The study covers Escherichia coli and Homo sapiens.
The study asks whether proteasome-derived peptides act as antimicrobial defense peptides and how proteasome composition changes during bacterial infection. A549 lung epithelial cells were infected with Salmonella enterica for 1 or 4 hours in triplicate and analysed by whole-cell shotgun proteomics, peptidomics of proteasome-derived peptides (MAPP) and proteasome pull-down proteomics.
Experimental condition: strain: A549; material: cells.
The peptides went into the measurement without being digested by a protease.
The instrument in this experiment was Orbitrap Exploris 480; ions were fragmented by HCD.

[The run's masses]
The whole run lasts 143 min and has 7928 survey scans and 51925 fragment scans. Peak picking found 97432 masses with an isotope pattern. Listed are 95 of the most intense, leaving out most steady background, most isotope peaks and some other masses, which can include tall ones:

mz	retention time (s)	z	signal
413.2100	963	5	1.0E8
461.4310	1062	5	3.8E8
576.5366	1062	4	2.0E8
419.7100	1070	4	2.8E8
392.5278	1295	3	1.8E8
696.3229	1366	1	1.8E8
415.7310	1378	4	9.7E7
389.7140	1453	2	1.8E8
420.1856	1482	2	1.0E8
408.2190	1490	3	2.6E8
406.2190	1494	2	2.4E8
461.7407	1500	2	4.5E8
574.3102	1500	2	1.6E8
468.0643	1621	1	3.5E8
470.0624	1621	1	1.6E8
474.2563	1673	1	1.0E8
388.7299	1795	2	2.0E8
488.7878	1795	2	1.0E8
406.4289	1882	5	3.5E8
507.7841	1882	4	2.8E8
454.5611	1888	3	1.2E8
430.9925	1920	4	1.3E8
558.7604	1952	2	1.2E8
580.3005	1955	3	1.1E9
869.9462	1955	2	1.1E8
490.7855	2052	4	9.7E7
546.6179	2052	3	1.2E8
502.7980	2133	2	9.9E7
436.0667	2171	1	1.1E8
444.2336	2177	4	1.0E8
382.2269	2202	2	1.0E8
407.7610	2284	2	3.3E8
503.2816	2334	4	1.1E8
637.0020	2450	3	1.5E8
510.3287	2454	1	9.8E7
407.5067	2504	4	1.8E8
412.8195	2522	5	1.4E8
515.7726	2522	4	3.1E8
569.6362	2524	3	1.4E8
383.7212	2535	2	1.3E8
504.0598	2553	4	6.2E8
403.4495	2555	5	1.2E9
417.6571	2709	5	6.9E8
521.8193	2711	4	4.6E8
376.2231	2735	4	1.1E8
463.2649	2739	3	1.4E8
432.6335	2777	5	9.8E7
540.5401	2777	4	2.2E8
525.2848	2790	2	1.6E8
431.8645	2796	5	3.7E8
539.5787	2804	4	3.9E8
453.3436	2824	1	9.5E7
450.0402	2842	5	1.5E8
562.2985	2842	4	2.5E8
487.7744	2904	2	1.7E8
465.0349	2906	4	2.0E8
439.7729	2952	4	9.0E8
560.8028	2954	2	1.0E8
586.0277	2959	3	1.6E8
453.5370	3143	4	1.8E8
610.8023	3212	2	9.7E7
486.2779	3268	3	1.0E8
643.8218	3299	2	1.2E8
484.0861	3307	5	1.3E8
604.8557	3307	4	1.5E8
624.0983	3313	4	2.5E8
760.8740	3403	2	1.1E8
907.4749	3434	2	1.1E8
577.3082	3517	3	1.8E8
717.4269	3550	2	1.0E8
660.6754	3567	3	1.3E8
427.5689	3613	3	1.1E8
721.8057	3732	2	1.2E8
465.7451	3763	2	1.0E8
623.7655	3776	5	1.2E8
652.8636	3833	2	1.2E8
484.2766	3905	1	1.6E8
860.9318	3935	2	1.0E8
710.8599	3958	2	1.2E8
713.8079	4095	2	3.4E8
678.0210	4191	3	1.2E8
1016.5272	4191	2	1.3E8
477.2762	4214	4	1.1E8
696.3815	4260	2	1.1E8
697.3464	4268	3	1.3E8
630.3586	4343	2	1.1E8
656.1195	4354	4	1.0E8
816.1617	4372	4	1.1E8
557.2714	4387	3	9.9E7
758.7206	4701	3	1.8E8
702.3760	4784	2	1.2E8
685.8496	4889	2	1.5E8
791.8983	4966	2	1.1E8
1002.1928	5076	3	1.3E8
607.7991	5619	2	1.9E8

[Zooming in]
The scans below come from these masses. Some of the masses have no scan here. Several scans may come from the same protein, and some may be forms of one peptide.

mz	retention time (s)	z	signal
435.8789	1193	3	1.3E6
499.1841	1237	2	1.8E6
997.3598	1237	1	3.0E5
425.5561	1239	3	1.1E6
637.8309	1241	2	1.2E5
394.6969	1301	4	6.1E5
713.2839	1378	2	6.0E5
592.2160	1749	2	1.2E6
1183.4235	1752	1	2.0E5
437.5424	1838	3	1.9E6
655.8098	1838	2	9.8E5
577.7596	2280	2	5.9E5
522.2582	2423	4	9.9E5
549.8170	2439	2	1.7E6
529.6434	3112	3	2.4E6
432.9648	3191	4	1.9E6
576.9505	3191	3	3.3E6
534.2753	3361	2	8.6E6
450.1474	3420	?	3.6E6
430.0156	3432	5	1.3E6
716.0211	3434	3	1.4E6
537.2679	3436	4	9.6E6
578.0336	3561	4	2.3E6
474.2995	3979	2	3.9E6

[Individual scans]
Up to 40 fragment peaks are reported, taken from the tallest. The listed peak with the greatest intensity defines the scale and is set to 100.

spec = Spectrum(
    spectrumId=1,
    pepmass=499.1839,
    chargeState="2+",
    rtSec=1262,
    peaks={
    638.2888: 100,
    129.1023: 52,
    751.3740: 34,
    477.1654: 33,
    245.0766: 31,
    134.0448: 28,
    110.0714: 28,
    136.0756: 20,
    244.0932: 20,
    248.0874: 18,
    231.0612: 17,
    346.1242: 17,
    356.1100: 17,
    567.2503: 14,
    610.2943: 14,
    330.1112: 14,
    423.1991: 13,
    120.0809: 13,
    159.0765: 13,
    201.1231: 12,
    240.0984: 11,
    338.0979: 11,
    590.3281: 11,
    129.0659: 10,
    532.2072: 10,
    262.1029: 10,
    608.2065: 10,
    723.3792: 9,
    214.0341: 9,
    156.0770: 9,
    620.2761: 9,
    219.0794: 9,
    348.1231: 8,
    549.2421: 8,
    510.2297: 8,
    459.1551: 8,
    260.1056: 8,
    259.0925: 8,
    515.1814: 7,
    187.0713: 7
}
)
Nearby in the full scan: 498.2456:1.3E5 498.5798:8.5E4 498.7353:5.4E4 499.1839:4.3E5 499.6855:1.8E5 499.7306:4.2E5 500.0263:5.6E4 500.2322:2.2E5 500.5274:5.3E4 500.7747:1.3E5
Sequences that fit:
1. MSEEMQQD, 95%
From: Dynein light chain 1, cytoplasmic (DYNLL1, P63167)
Explained peaks:
- 477.1654: b4
- 245.0766: y2-17
- 134.0448: y1
- 244.0932: y2-18
- 346.1242: int SEE
- 330.1112: b3-18
- 262.1029: y2
- 608.2065: b5
- 219.0794: b2
- 348.1231: b3
- 459.1551: b4-18
Apparently also in the isolation window: DAVHSGALND (2+), giving b2 187.0713, y2 248.0874, b4 423.1991, b5 510.2297, b6 567.2503, b7 638.2888, b8 751.3740

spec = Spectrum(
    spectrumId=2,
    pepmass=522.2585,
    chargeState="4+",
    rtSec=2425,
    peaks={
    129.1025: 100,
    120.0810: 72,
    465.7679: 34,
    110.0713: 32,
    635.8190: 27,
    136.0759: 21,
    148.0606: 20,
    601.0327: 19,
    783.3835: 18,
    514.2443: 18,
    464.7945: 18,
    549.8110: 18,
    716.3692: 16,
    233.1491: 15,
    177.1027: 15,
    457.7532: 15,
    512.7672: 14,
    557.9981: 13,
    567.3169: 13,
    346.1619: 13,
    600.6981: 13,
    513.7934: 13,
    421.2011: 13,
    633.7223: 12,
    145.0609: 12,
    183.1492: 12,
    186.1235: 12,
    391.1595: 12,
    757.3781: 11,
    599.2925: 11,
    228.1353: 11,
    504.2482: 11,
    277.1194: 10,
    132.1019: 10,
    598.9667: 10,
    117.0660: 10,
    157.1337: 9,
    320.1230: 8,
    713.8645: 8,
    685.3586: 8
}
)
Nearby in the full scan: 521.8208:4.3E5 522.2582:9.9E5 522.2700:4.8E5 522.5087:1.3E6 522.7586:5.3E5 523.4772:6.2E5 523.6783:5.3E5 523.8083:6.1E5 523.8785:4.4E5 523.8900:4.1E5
Sequences that fit:
1. SGFEEFHRAVEQHNGKTI, 60%
2. other, 40%
From: Thioredoxin domain-containing protein 17 (TXNDC17, Q9BRA2), if the peptide is right
Explained peaks:
- 120.0810: imm F
- 110.0713: imm H
- 233.1491: y2
- 145.0609: b2
- 132.1019: y1
- 598.9667: y15^3
- 117.0660: a2

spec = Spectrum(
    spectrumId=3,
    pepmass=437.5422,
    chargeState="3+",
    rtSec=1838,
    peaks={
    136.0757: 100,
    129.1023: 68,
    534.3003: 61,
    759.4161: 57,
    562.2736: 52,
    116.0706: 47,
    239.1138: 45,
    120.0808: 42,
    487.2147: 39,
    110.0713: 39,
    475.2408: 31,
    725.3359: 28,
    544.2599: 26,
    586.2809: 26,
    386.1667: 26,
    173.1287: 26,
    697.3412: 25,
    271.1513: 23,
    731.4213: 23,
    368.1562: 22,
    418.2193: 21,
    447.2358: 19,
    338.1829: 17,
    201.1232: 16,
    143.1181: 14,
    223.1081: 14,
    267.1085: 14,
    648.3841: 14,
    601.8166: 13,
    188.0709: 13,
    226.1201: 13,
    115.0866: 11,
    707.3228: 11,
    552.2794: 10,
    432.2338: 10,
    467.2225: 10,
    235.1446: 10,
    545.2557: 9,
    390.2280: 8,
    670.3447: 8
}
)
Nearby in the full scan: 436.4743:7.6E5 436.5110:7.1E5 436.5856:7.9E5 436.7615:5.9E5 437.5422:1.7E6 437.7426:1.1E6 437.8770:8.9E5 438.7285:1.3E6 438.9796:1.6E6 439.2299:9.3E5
Sequences that fit:
1. RNFGSYVTHET, 99%
From: Dynein light chain 1, cytoplasmic (DYNLL1, P63167) (or a close relative)
Explained peaks:
- 136.0757: imm Y
- 562.2736: b5
- 239.1138: int TH
- 120.0808: imm F
- 487.2147: y4
- 110.0713: imm H
- 475.2408: b4
- 725.3359: b6
- 544.2599: b5-18
- 586.2809: y5
- 386.1667: y3
- 173.1287: int VT-28
- 697.3412: a6
- 271.1513: b2
- 368.1562: y3-18
- 418.2193: b3
- 338.1829: int VTH
- 201.1232: int VT
- 267.1085: int HE
- 707.3228: b6-18
- 467.2225: int VTHE
- 390.2280: a3

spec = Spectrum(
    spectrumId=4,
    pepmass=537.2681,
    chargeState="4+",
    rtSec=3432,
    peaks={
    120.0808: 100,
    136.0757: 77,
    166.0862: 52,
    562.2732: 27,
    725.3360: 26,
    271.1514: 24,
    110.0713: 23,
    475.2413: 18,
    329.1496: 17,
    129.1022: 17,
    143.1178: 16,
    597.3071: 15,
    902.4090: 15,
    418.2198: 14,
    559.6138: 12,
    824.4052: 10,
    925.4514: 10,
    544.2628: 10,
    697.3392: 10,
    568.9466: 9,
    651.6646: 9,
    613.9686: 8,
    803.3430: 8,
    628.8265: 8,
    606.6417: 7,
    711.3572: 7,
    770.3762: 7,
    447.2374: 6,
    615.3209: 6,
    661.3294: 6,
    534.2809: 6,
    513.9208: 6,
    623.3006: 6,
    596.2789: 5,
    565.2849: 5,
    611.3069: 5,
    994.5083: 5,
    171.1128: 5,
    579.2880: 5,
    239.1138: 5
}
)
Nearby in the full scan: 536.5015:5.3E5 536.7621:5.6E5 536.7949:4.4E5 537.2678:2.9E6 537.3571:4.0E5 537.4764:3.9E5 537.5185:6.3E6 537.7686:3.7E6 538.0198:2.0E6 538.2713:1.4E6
Against scan 3, the neutral mass is about 835.44 Da heavier. The peaks in common include that scan's b2, b3, b4, b5 and b6.
Sequences that fit:
1. RNFGSYVTHETKHFIYF, 99%
From: Dynein light chain 1, cytoplasmic (DYNLL1, P63167) (or a close relative)
Explained peaks:
- 120.0808: imm F
- 136.0757: imm Y
- 166.0862: y1
- 562.2732: b5
- 725.3360: b6
- 271.1514: b2
- 110.0713: imm H
- 475.2413: b4
- 329.1496: y2
- 418.2198: b3
- 824.4052: b7
- 925.4514: b8
- 544.2628: b5-18
- 697.3392: a6
- 568.9466: b14^3
- 606.6417: b15^3
- 711.3572: y11^2
- 770.3762: b13-18^2
- 534.2809: a5
- 596.2789: b10^2
- 611.3069: y9^2
- 239.1138: int TH

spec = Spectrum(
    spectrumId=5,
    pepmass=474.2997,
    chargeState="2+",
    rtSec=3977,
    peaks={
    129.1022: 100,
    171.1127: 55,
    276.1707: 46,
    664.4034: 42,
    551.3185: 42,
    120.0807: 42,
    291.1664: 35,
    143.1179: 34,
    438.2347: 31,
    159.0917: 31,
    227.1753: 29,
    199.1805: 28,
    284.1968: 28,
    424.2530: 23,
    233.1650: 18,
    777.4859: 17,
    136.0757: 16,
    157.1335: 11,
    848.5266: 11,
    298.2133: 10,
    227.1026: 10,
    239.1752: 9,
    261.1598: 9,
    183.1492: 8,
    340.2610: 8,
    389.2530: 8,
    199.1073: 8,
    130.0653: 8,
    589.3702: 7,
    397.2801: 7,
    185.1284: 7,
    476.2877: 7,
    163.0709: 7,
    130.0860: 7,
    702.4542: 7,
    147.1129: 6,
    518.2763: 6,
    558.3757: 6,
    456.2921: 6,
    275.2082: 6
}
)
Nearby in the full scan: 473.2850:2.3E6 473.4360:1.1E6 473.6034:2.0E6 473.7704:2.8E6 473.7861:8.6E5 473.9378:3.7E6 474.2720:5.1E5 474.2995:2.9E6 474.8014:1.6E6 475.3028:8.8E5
Sequences that fit:
1. VAILLFKSG, 99%
From: Dynein light chain 1, cytoplasmic (DYNLL1, P63167) (or a close relative)
Explained peaks:
- 171.1127: b2
- 276.1707: int FK
- 664.4034: y6
- 551.3185: y5
- 120.0807: imm F
- 291.1664: y3
- 143.1179: a2
- 438.2347: y4
- 227.1753: int IL
- 199.1805: int IL-28
- 284.1968: b3
- 233.1650: int LF-28
- 777.4859: y7
- 157.1335: int AI-28
- 848.5266: y8
- 298.2133: int AIL
- 261.1598: int LF
- 340.2610: int ILL
- 389.2530: int LFK
- 397.2801: b4
- 185.1284: int AI
- 476.2877: int LFKS
- 163.0709: y2

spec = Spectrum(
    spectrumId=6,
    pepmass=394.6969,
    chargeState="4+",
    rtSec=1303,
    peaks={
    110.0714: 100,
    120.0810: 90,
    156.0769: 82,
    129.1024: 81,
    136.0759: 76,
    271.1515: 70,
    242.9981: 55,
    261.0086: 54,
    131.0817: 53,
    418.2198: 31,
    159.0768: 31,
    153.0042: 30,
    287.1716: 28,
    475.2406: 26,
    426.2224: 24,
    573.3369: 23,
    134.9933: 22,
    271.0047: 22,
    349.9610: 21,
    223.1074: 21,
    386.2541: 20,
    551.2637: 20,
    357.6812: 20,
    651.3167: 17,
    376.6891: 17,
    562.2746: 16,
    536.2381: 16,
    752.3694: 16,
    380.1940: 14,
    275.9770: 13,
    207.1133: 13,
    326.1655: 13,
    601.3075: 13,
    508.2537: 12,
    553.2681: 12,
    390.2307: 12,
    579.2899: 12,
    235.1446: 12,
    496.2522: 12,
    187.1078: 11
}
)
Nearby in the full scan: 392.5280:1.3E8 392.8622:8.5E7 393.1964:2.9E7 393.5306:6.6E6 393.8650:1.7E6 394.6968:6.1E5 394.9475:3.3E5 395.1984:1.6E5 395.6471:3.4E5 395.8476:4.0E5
Against scan 3, the neutral mass is about 265.15 Da heavier. The peaks in common include that scan's b2, b3, b4 and b5. Moved by the same mass: scan 3's y3 to 651.3167 (y5 here), y4 to 752.3694 (y6 here).
Sequences that fit:
1. RNFGSYVTHETKH, 99%
From: Dynein light chain 1, cytoplasmic (DYNLL1, P63167) (or a close relative)
Explained peaks:
- 110.0714: imm H
- 120.0810: imm F
- 156.0769: y1
- 136.0759: imm Y
- 271.1515: b2
- 418.2198: b3
- 475.2406: b4
- 426.2224: y7^2
- 551.2637: y9^2
- 651.3167: y5
- 376.6891: y6^2
- 562.2746: b5
- 752.3694: y6
- 326.1655: y5^2
- 390.2307: a3
- 496.2522: y4-18

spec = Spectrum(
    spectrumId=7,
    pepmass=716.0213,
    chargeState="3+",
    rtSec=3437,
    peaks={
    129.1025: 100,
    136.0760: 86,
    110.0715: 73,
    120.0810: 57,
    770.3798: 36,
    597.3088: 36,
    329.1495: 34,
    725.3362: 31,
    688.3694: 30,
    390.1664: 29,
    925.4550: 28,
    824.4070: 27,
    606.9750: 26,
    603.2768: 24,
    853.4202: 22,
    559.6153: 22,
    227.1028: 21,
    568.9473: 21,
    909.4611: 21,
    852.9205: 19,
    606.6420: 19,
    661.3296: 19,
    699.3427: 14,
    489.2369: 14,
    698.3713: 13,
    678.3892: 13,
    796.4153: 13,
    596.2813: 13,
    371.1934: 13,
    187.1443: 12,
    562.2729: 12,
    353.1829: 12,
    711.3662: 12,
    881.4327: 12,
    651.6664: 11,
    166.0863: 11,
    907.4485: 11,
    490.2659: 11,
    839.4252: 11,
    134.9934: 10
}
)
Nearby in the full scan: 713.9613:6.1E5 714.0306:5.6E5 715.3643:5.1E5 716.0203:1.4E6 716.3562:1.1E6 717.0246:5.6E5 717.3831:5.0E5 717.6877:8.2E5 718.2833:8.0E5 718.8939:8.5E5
Same neutral mass as scan 4, at another charge and at about the same time. Shared peaks include that scan's b5, b6, b7, b8, b10^2, y1, y2 and y11^2.
Sequences that fit:
1. RNFGSYVTHETKHFIYF, 99%
From: Dynein light chain 1, cytoplasmic (DYNLL1, P63167) (or a close relative)
Explained peaks:
- 136.0760: imm Y
- 110.0715: imm H
- 120.0810: imm F
- 770.3798: b13-18^2
- 329.1495: y2
- 725.3362: b6
- 925.4550: b8
- 824.4070: b7
- 853.4202: b14^2+i
- 909.4611: b15^2
- 852.9205: b14^2
- 796.4153: a7
- 596.2813: b10^2
- 562.2729: b5
- 711.3662: y11^2
- 166.0863: y1
- 907.4485: b8-18

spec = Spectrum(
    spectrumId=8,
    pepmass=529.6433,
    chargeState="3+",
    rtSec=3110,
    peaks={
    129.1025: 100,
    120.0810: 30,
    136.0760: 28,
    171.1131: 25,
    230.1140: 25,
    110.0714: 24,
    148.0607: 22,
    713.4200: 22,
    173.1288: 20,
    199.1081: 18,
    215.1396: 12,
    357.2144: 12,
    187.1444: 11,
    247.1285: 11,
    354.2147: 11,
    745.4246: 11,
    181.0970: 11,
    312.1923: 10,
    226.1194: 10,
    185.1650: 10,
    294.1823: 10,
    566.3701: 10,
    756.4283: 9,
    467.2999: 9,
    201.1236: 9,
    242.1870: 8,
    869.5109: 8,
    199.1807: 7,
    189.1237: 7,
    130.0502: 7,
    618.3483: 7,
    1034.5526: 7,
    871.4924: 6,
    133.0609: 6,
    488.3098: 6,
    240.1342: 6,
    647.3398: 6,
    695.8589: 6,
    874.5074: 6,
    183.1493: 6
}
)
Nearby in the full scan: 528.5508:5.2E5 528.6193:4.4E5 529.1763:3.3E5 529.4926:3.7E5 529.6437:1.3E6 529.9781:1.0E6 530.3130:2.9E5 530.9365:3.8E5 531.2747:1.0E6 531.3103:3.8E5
Sequences that fit:
1. PTLLKYGTPQKLVE, 99%
From: Thioredoxin domain-containing protein 17 (TXNDC17, Q9BRA2)
Explained peaks:
- 136.0760: imm Y
- 171.1131: a2
- 148.0607: y1
- 713.4200: y6
- 199.1081: b2
- 357.2144: y6^2
- 247.1285: y2
- 354.2147: int PQK
- 181.0970: b2-18
- 312.1923: b3
- 294.1823: b3-18
- 566.3701: int PQKLV
- 756.4283: b7-17
- 467.2999: int PQKL
- 130.0502: y1-18
- 1034.5526: y9
- 871.4924: y8
- 488.3098: y4
- 874.5074: b8

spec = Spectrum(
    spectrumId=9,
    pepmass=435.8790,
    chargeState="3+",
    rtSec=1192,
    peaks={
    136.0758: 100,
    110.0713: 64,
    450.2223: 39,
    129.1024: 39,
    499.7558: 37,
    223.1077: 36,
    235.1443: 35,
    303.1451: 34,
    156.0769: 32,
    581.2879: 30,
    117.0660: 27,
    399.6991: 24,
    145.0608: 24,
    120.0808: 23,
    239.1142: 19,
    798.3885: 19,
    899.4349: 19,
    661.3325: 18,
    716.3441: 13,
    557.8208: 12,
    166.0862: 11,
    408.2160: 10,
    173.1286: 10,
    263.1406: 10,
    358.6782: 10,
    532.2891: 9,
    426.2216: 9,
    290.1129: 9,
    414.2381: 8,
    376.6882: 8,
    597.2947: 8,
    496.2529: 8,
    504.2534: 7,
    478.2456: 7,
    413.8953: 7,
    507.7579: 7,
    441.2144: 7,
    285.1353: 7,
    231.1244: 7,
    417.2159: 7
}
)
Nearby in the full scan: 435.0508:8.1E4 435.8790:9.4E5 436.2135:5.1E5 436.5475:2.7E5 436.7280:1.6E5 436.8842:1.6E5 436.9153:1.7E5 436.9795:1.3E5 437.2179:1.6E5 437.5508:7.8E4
Sequences that fit:
1. GSYVTHETKHF, 99%
From: Dynein light chain 1, cytoplasmic (DYNLL1, P63167) (or a close relative)
Explained peaks:
- 136.0758: imm Y
- 110.0713: imm H
- 450.2223: y7^2
- 499.7558: y8^2
- 235.1443: int YV-28
- 303.1451: y2
- 581.2879: y9^2
- 117.0660: a2
- 399.6991: y6^2
- 145.0608: b2
- 120.0808: imm F
- 239.1142: int TH
- 798.3885: y6
- 899.4349: y7
- 661.3325: y5
- 166.0862: y1
- 263.1406: int YV
- 532.2891: y4
- 290.1129: b3-18
- 496.2529: int HETK
- 441.2144: y7-18^2
- 285.1353: y2-18

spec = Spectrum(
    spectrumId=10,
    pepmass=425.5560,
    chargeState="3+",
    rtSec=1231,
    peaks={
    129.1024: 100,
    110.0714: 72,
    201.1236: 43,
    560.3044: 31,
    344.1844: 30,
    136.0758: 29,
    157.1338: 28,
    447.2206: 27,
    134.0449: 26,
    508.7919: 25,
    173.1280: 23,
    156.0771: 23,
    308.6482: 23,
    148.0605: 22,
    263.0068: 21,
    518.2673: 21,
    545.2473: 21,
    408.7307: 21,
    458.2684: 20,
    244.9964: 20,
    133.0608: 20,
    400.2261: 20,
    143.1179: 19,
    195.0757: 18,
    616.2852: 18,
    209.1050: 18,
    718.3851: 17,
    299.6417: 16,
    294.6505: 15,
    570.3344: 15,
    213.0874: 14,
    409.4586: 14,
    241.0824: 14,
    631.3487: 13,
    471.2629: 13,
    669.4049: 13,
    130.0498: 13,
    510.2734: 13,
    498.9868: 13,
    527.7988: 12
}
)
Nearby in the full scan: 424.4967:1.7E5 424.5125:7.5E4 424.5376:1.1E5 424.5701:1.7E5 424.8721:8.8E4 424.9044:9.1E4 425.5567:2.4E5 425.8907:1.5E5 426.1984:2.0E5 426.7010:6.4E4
Sequences that fit:
1. (ac)-CDRKAVIKNAD, 99%
From: Dynein light chain 1, cytoplasmic (DYNLL1, P63167)
Explained peaks:
- 560.3044: y5
- 447.2206: y4
- 134.0449: y1
- 308.6482: b5^2
- 545.2473: b4
- 616.2852: b5
- 299.6417: b5-18^2

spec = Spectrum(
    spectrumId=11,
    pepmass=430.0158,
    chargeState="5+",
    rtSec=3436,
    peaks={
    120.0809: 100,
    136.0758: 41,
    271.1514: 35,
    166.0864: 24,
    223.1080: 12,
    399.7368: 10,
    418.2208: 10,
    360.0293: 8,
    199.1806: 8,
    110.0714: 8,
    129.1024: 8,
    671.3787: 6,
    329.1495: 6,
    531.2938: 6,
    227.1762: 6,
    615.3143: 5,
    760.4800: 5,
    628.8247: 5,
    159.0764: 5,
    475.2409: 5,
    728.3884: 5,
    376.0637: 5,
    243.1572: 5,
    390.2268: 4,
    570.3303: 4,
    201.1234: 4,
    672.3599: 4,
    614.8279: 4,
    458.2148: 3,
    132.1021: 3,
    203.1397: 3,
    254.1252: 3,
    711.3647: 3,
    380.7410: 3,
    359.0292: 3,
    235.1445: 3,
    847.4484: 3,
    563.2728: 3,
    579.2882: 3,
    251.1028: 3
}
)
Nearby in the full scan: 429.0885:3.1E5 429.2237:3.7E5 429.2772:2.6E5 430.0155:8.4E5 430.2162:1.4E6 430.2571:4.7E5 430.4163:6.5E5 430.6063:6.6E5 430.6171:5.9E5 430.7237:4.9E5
The same neutral mass as scan 7, at another charge and at about the same time. Recurring here: that scan's y1, y2 and y11^2.
Sequences that fit:
1. RNFGSYVTHETKHFIYF, 90%
From: Dynein light chain 1, cytoplasmic (DYNLL1, P63167) (or a close relative)
Explained peaks:
- 120.0809: imm F
- 136.0758: imm Y
- 271.1514: b2
- 166.0864: y1
- 223.1080: int SY-28
- 418.2208: b3
- 110.0714: imm H
- 329.1495: y2
- 475.2409: b4
- 243.1572: a2
- 390.2268: a3
- 201.1234: int VT
- 458.2148: b4-17
- 254.1252: b2-17
- 711.3647: y11^2
- 251.1028: int SY

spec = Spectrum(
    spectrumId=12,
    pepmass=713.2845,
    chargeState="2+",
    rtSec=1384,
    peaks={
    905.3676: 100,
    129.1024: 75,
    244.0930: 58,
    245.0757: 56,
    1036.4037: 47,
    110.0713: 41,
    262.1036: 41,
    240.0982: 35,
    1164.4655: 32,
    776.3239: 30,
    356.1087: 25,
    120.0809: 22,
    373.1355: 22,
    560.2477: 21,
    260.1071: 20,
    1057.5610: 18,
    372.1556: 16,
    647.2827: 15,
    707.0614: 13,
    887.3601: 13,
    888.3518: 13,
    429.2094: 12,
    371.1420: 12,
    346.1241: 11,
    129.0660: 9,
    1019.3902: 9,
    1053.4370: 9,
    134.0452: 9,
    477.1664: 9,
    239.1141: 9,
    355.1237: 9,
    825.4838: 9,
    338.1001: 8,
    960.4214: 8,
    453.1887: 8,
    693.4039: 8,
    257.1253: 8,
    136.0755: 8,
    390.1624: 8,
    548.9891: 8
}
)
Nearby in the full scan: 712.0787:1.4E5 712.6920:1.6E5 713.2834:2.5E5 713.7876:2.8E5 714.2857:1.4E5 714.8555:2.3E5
Compared with scan 1, this peptide measures about 428.20 Da heavier. The peaks in common include scan 1's y1 and y2. Shifted by that mass: scan 1's b2 to 647.2827 (b6 here), b3 to 776.3239 (b7 here), b4 to 905.3676 (b8 here), b5 to 1036.4037 (b9 here).
Sequences that fit:
1. KNADMSEEMQQD, 99%
From: Dynein light chain 1, cytoplasmic (DYNLL1, P63167)
Explained peaks:
- 905.3676: b8
- 244.0930: y2-18
- 245.0757: y2-17
- 1036.4037: b9
- 262.1036: y2
- 1164.4655: b10
- 776.3239: b7
- 373.1355: y3-17
- 560.2477: b5
- 260.1071: int MQ
- 372.1556: y3-18
- 647.2827: b6
- 887.3601: b8-18
- 429.2094: b4
- 346.1241: int SEE
- 1019.3902: b9-17
- 134.0452: y1
- 477.1664: int MSEE
- 453.1887: b8^2
- 257.1253: int QQ
- 390.1624: y3

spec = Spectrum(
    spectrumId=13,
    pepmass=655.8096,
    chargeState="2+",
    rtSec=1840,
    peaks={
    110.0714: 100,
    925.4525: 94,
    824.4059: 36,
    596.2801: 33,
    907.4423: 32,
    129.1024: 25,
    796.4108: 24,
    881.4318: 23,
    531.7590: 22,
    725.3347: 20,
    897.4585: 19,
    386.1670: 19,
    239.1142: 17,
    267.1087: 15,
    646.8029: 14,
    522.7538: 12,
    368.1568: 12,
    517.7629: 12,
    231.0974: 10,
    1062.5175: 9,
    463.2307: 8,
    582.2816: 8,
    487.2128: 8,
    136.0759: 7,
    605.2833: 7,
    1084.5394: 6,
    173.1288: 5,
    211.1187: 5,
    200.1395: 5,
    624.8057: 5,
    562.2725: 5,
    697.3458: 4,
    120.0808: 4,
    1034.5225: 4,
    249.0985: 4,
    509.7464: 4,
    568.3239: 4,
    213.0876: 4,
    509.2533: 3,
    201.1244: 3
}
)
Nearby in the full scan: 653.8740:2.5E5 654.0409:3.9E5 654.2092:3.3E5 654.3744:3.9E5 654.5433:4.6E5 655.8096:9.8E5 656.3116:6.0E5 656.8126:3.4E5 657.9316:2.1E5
The same neutral mass as scan 3, in a different charge state and at about the same time. The peaks in common include scan 3's b5, b6, y3 and y4.
Sequences that fit:
1. RNFGSYVTHET, 99%
From: Dynein light chain 1, cytoplasmic (DYNLL1, P63167) (or a close relative)
Explained peaks:
- 110.0714: imm H
- 925.4525: b8
- 824.4059: b7
- 596.2801: b10^2
- 907.4423: b8-18
- 796.4108: a7
- 531.7590: b9^2
- 725.3347: b6
- 897.4585: a8
- 386.1670: y3
- 239.1142: int TH
- 267.1087: int HE
- 646.8029: p-18^2
- 522.7538: b9-18^2
- 368.1568: y3-18
- 231.0974: y2-18
- 1062.5175: b9
- 463.2307: b8^2
- 487.2128: y4
- 136.0759: imm Y
- 173.1288: int VT-28
- 211.1187: int TH-28
- 562.2725: b5
- 697.3458: a6
- 120.0808: imm F
- 1034.5225: a9
- 249.0985: int HE-18
- 201.1244: int VT

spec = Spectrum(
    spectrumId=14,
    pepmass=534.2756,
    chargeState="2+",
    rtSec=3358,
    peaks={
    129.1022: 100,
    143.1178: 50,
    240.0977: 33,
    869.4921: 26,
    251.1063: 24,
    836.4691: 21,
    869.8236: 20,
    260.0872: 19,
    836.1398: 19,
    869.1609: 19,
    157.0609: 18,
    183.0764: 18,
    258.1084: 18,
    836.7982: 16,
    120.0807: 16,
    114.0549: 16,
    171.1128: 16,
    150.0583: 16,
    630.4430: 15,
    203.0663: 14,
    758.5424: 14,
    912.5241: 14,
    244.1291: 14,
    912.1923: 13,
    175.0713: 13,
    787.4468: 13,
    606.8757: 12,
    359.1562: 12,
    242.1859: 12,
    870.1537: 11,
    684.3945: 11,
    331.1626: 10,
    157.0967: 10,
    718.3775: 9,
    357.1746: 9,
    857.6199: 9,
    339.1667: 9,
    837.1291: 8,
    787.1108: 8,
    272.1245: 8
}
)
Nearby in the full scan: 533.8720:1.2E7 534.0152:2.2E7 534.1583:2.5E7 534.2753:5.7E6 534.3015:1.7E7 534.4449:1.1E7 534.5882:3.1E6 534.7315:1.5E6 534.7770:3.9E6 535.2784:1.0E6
Sequences that fit:
1. KDAEFIITM, 40%
2. TDKLPYVTM, 30%
3. other, 30%
From: 3-sulfolactaldehyde reductase (yihU, A0A9Q7EFI7, Escherichia coli), if the peptide is right
Explained peaks (top candidate):
- 251.1063: y2
- 120.0807: imm F
- 150.0583: y1
- 244.1291: b2

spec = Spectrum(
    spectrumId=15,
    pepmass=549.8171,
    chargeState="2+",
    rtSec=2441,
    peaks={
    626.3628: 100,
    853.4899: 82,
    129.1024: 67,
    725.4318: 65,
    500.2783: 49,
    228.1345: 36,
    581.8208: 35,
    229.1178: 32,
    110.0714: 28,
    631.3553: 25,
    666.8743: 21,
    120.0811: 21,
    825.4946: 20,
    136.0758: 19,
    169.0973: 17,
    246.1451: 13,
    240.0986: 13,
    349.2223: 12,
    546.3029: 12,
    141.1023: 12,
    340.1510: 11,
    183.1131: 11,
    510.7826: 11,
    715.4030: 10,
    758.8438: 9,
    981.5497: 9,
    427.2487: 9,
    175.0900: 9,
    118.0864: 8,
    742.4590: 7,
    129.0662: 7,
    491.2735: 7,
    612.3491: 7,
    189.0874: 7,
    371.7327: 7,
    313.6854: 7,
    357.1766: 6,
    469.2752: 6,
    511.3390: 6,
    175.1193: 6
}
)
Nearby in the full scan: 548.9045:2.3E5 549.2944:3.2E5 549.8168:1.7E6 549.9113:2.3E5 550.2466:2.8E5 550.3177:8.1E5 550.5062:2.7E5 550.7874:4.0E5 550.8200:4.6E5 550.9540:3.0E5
Sequences that fit: unidentified

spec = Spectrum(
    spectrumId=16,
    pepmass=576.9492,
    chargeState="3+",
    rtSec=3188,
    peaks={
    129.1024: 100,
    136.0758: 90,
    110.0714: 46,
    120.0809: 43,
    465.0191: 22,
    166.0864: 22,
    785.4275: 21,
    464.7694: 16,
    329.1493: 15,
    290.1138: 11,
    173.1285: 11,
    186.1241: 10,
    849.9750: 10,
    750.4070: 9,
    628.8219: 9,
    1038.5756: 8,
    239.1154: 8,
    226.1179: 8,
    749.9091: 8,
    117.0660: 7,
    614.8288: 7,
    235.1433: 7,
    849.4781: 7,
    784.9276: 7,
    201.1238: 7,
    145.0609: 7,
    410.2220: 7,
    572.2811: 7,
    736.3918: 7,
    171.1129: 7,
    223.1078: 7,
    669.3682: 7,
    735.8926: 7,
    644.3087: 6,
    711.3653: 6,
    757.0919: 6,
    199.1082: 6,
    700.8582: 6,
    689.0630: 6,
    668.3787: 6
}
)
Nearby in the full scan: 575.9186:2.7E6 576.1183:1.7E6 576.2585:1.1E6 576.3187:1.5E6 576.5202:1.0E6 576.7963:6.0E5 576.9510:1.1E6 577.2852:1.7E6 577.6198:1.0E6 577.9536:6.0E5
Relative to scan 7, the neutral mass is about 417.22 Da lighter. Recurring here: that scan's y1, y2 and y11^2. Shifted by that mass, divided by the ion's charge: scan 7's b5 to 145.0609 (b2 here), b14^2 to 644.3087 (b11^2 here), b15^2 to 700.8582 (b12^2 here).
Sequences that fit:
1. GSYVTHETKHFIYF, 90%
From: Dynein light chain 1, cytoplasmic (DYNLL1, P63167) (or a close relative)
Explained peaks:
- 136.0758: imm Y
- 110.0714: imm H
- 120.0809: imm F
- 166.0864: y1
- 329.1493: y2
- 290.1138: b3-18
- 173.1285: int VT-28
- 239.1154: int TH
- 117.0660: a2
- 201.1238: int VT
- 145.0609: b2
- 644.3087: b11^2
- 711.3653: y11^2
- 700.8582: b12^2

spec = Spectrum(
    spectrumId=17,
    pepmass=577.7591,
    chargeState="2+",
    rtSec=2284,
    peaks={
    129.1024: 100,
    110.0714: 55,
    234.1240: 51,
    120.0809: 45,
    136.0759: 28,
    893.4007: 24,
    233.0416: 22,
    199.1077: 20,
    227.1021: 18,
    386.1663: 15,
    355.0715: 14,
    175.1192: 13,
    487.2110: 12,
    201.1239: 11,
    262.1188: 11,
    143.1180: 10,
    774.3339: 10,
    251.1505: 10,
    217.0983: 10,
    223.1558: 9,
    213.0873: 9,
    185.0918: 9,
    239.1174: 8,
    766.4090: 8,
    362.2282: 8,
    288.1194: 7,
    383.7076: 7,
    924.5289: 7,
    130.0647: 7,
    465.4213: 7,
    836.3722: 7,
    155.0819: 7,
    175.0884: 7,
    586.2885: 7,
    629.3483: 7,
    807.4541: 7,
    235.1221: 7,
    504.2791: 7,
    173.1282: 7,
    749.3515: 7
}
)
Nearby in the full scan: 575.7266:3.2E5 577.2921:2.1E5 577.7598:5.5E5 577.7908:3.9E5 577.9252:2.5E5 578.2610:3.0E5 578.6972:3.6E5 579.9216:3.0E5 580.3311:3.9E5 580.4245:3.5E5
Compared with scan 3, the neutral mass is about 156.10 Da lighter. The peaks in common include scan 3's y3, y4 and y5. Moved by the same mass: scan 3's b3 to 262.1188 (b2 here).
Sequences that fit:
1. NFGSYVTHET, 99%
From: Dynein light chain 1, cytoplasmic (DYNLL1, P63167) (or a close relative)
Explained peaks:
- 110.0714: imm H
- 234.1240: a2
- 120.0809: imm F
- 136.0759: imm Y
- 893.4007: y8
- 386.1663: y3
- 487.2110: y4
- 201.1239: int VT
- 262.1188: b2
- 836.3722: y7
- 586.2885: y5
- 173.1282: int VT-28
- 749.3515: y6

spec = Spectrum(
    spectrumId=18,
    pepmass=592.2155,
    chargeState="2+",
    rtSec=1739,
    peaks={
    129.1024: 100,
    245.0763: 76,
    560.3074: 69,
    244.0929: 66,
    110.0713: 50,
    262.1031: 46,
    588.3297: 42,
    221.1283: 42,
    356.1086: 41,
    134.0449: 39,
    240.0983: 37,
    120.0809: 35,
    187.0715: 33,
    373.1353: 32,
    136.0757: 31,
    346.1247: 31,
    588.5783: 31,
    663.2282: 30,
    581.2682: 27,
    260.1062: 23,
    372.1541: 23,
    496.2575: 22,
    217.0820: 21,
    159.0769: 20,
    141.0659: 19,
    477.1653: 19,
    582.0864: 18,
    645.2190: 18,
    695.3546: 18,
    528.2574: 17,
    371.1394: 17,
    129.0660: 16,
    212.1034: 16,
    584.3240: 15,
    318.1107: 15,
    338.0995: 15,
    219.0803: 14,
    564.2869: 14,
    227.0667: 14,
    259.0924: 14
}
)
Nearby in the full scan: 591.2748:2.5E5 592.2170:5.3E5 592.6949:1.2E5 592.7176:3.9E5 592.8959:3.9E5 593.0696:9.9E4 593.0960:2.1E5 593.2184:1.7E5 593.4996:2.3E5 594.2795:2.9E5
Relative to scan 1, this peptide measures about 186.06 Da heavier. Shared peaks include that scan's y1 and y2. Shifted by that mass: that scan's b4 to 663.2282 (b6 here).
Sequences that fit:
1. ADMSEEMQQD, 99%
From: Dynein light chain 1, cytoplasmic (DYNLL1, P63167)
Explained peaks:
- 245.0763: y2-17
- 244.0929: y2-18
- 262.1031: y2
- 134.0449: y1
- 187.0715: b2
- 373.1353: y3-17
- 346.1247: int SEE
- 663.2282: b6
- 372.1541: y3-18
- 159.0769: a2
- 477.1653: int MSEE
- 645.2190: b6-18
- 318.1107: b3

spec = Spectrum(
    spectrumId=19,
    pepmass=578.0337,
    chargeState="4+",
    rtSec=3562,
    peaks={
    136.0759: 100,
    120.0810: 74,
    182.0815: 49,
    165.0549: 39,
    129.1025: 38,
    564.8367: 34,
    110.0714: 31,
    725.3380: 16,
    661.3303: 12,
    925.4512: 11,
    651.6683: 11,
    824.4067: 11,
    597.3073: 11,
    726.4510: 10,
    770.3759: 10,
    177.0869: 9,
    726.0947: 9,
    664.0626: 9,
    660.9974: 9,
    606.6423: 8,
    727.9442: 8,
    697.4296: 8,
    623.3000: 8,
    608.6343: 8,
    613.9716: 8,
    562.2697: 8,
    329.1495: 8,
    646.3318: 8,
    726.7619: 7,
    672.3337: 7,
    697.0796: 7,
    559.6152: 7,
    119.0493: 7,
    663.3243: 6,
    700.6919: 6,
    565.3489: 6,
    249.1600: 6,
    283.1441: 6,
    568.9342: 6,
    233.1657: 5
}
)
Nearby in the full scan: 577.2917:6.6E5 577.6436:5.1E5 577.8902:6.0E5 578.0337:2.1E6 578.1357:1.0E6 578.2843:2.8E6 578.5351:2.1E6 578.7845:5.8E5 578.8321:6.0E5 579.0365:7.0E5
Relative to scan 4, the neutral mass is about 163.06 Da heavier. The peaks in common include scan 4's b5, b6, b7, b8 and b15^3. Moved by the same mass: that scan's y1 to 329.1495 (y2 here).
Sequences that fit:
1. RNFGSYVTHETKHFIYFY, 90%
From: Dynein light chain 1, cytoplasmic (DYNLL1, P63167) (or a close relative)
Explained peaks:
- 136.0759: imm Y
- 120.0810: imm F
- 182.0815: y1
- 110.0714: imm H
- 725.3380: b6
- 661.3303: b16^3+i
- 925.4512: b8
- 824.4067: b7
- 770.3759: b13-18^2
- 660.9974: b16^3
- 606.6423: b15^3
- 562.2697: b5
- 329.1495: y2

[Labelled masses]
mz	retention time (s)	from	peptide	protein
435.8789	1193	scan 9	GSYVTHETKHF	DYNLL1 (or a close relative)
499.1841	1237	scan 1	MSEEMQQD	DYNLL1
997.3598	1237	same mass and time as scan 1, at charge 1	MSEEMQQD	DYNLL1
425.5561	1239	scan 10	(ac)-CDRKAVIKNAD	DYNLL1
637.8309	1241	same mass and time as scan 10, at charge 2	(ac)-CDRKAVIKNAD	DYNLL1
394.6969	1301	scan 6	RNFGSYVTHETKH	DYNLL1 (or a close relative)
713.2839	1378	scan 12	KNADMSEEMQQD	DYNLL1
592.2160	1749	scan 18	ADMSEEMQQD	DYNLL1
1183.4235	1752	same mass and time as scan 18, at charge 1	ADMSEEMQQD	DYNLL1
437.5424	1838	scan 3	RNFGSYVTHET	DYNLL1 (or a close relative)
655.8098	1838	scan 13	RNFGSYVTHET	DYNLL1 (or a close relative)
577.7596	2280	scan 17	NFGSYVTHET	DYNLL1 (or a close relative)
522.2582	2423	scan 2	SGFEEFHRAVEQHNGKTI (uncertain)	TXNDC17, if the peptide is right
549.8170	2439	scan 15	no label	-
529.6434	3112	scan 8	PTLLKYGTPQKLVE	TXNDC17
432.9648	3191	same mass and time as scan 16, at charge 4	GSYVTHETKHFIYF	DYNLL1 (or a close relative)
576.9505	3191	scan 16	GSYVTHETKHFIYF	DYNLL1 (or a close relative)
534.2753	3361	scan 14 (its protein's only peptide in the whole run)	KDAEFIITM (only a guess)	yihU, if the peptide is right (rests on one peptide)
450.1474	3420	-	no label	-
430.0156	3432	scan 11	RNFGSYVTHETKHFIYF	DYNLL1 (or a close relative)
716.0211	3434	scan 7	RNFGSYVTHETKHFIYF	DYNLL1 (or a close relative)
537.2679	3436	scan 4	RNFGSYVTHETKHFIYF	DYNLL1 (or a close relative)
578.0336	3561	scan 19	RNFGSYVTHETKHFIYFY	DYNLL1 (or a close relative)
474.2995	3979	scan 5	VAILLFKSG	DYNLL1 (or a close relative)

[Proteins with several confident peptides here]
- Scans 1, 3, 4, 5, 6, 7, 9, 10, 11, 12, 13, 16, 17, 18 and 19: 12 peptides of Dynein light chain 1, cytoplasmic (DYNLL1, P63167). These scans cover residues 2-20, 60-77 and 81-89 of its 89 residues. 8 of the peptides could also come from a close relative.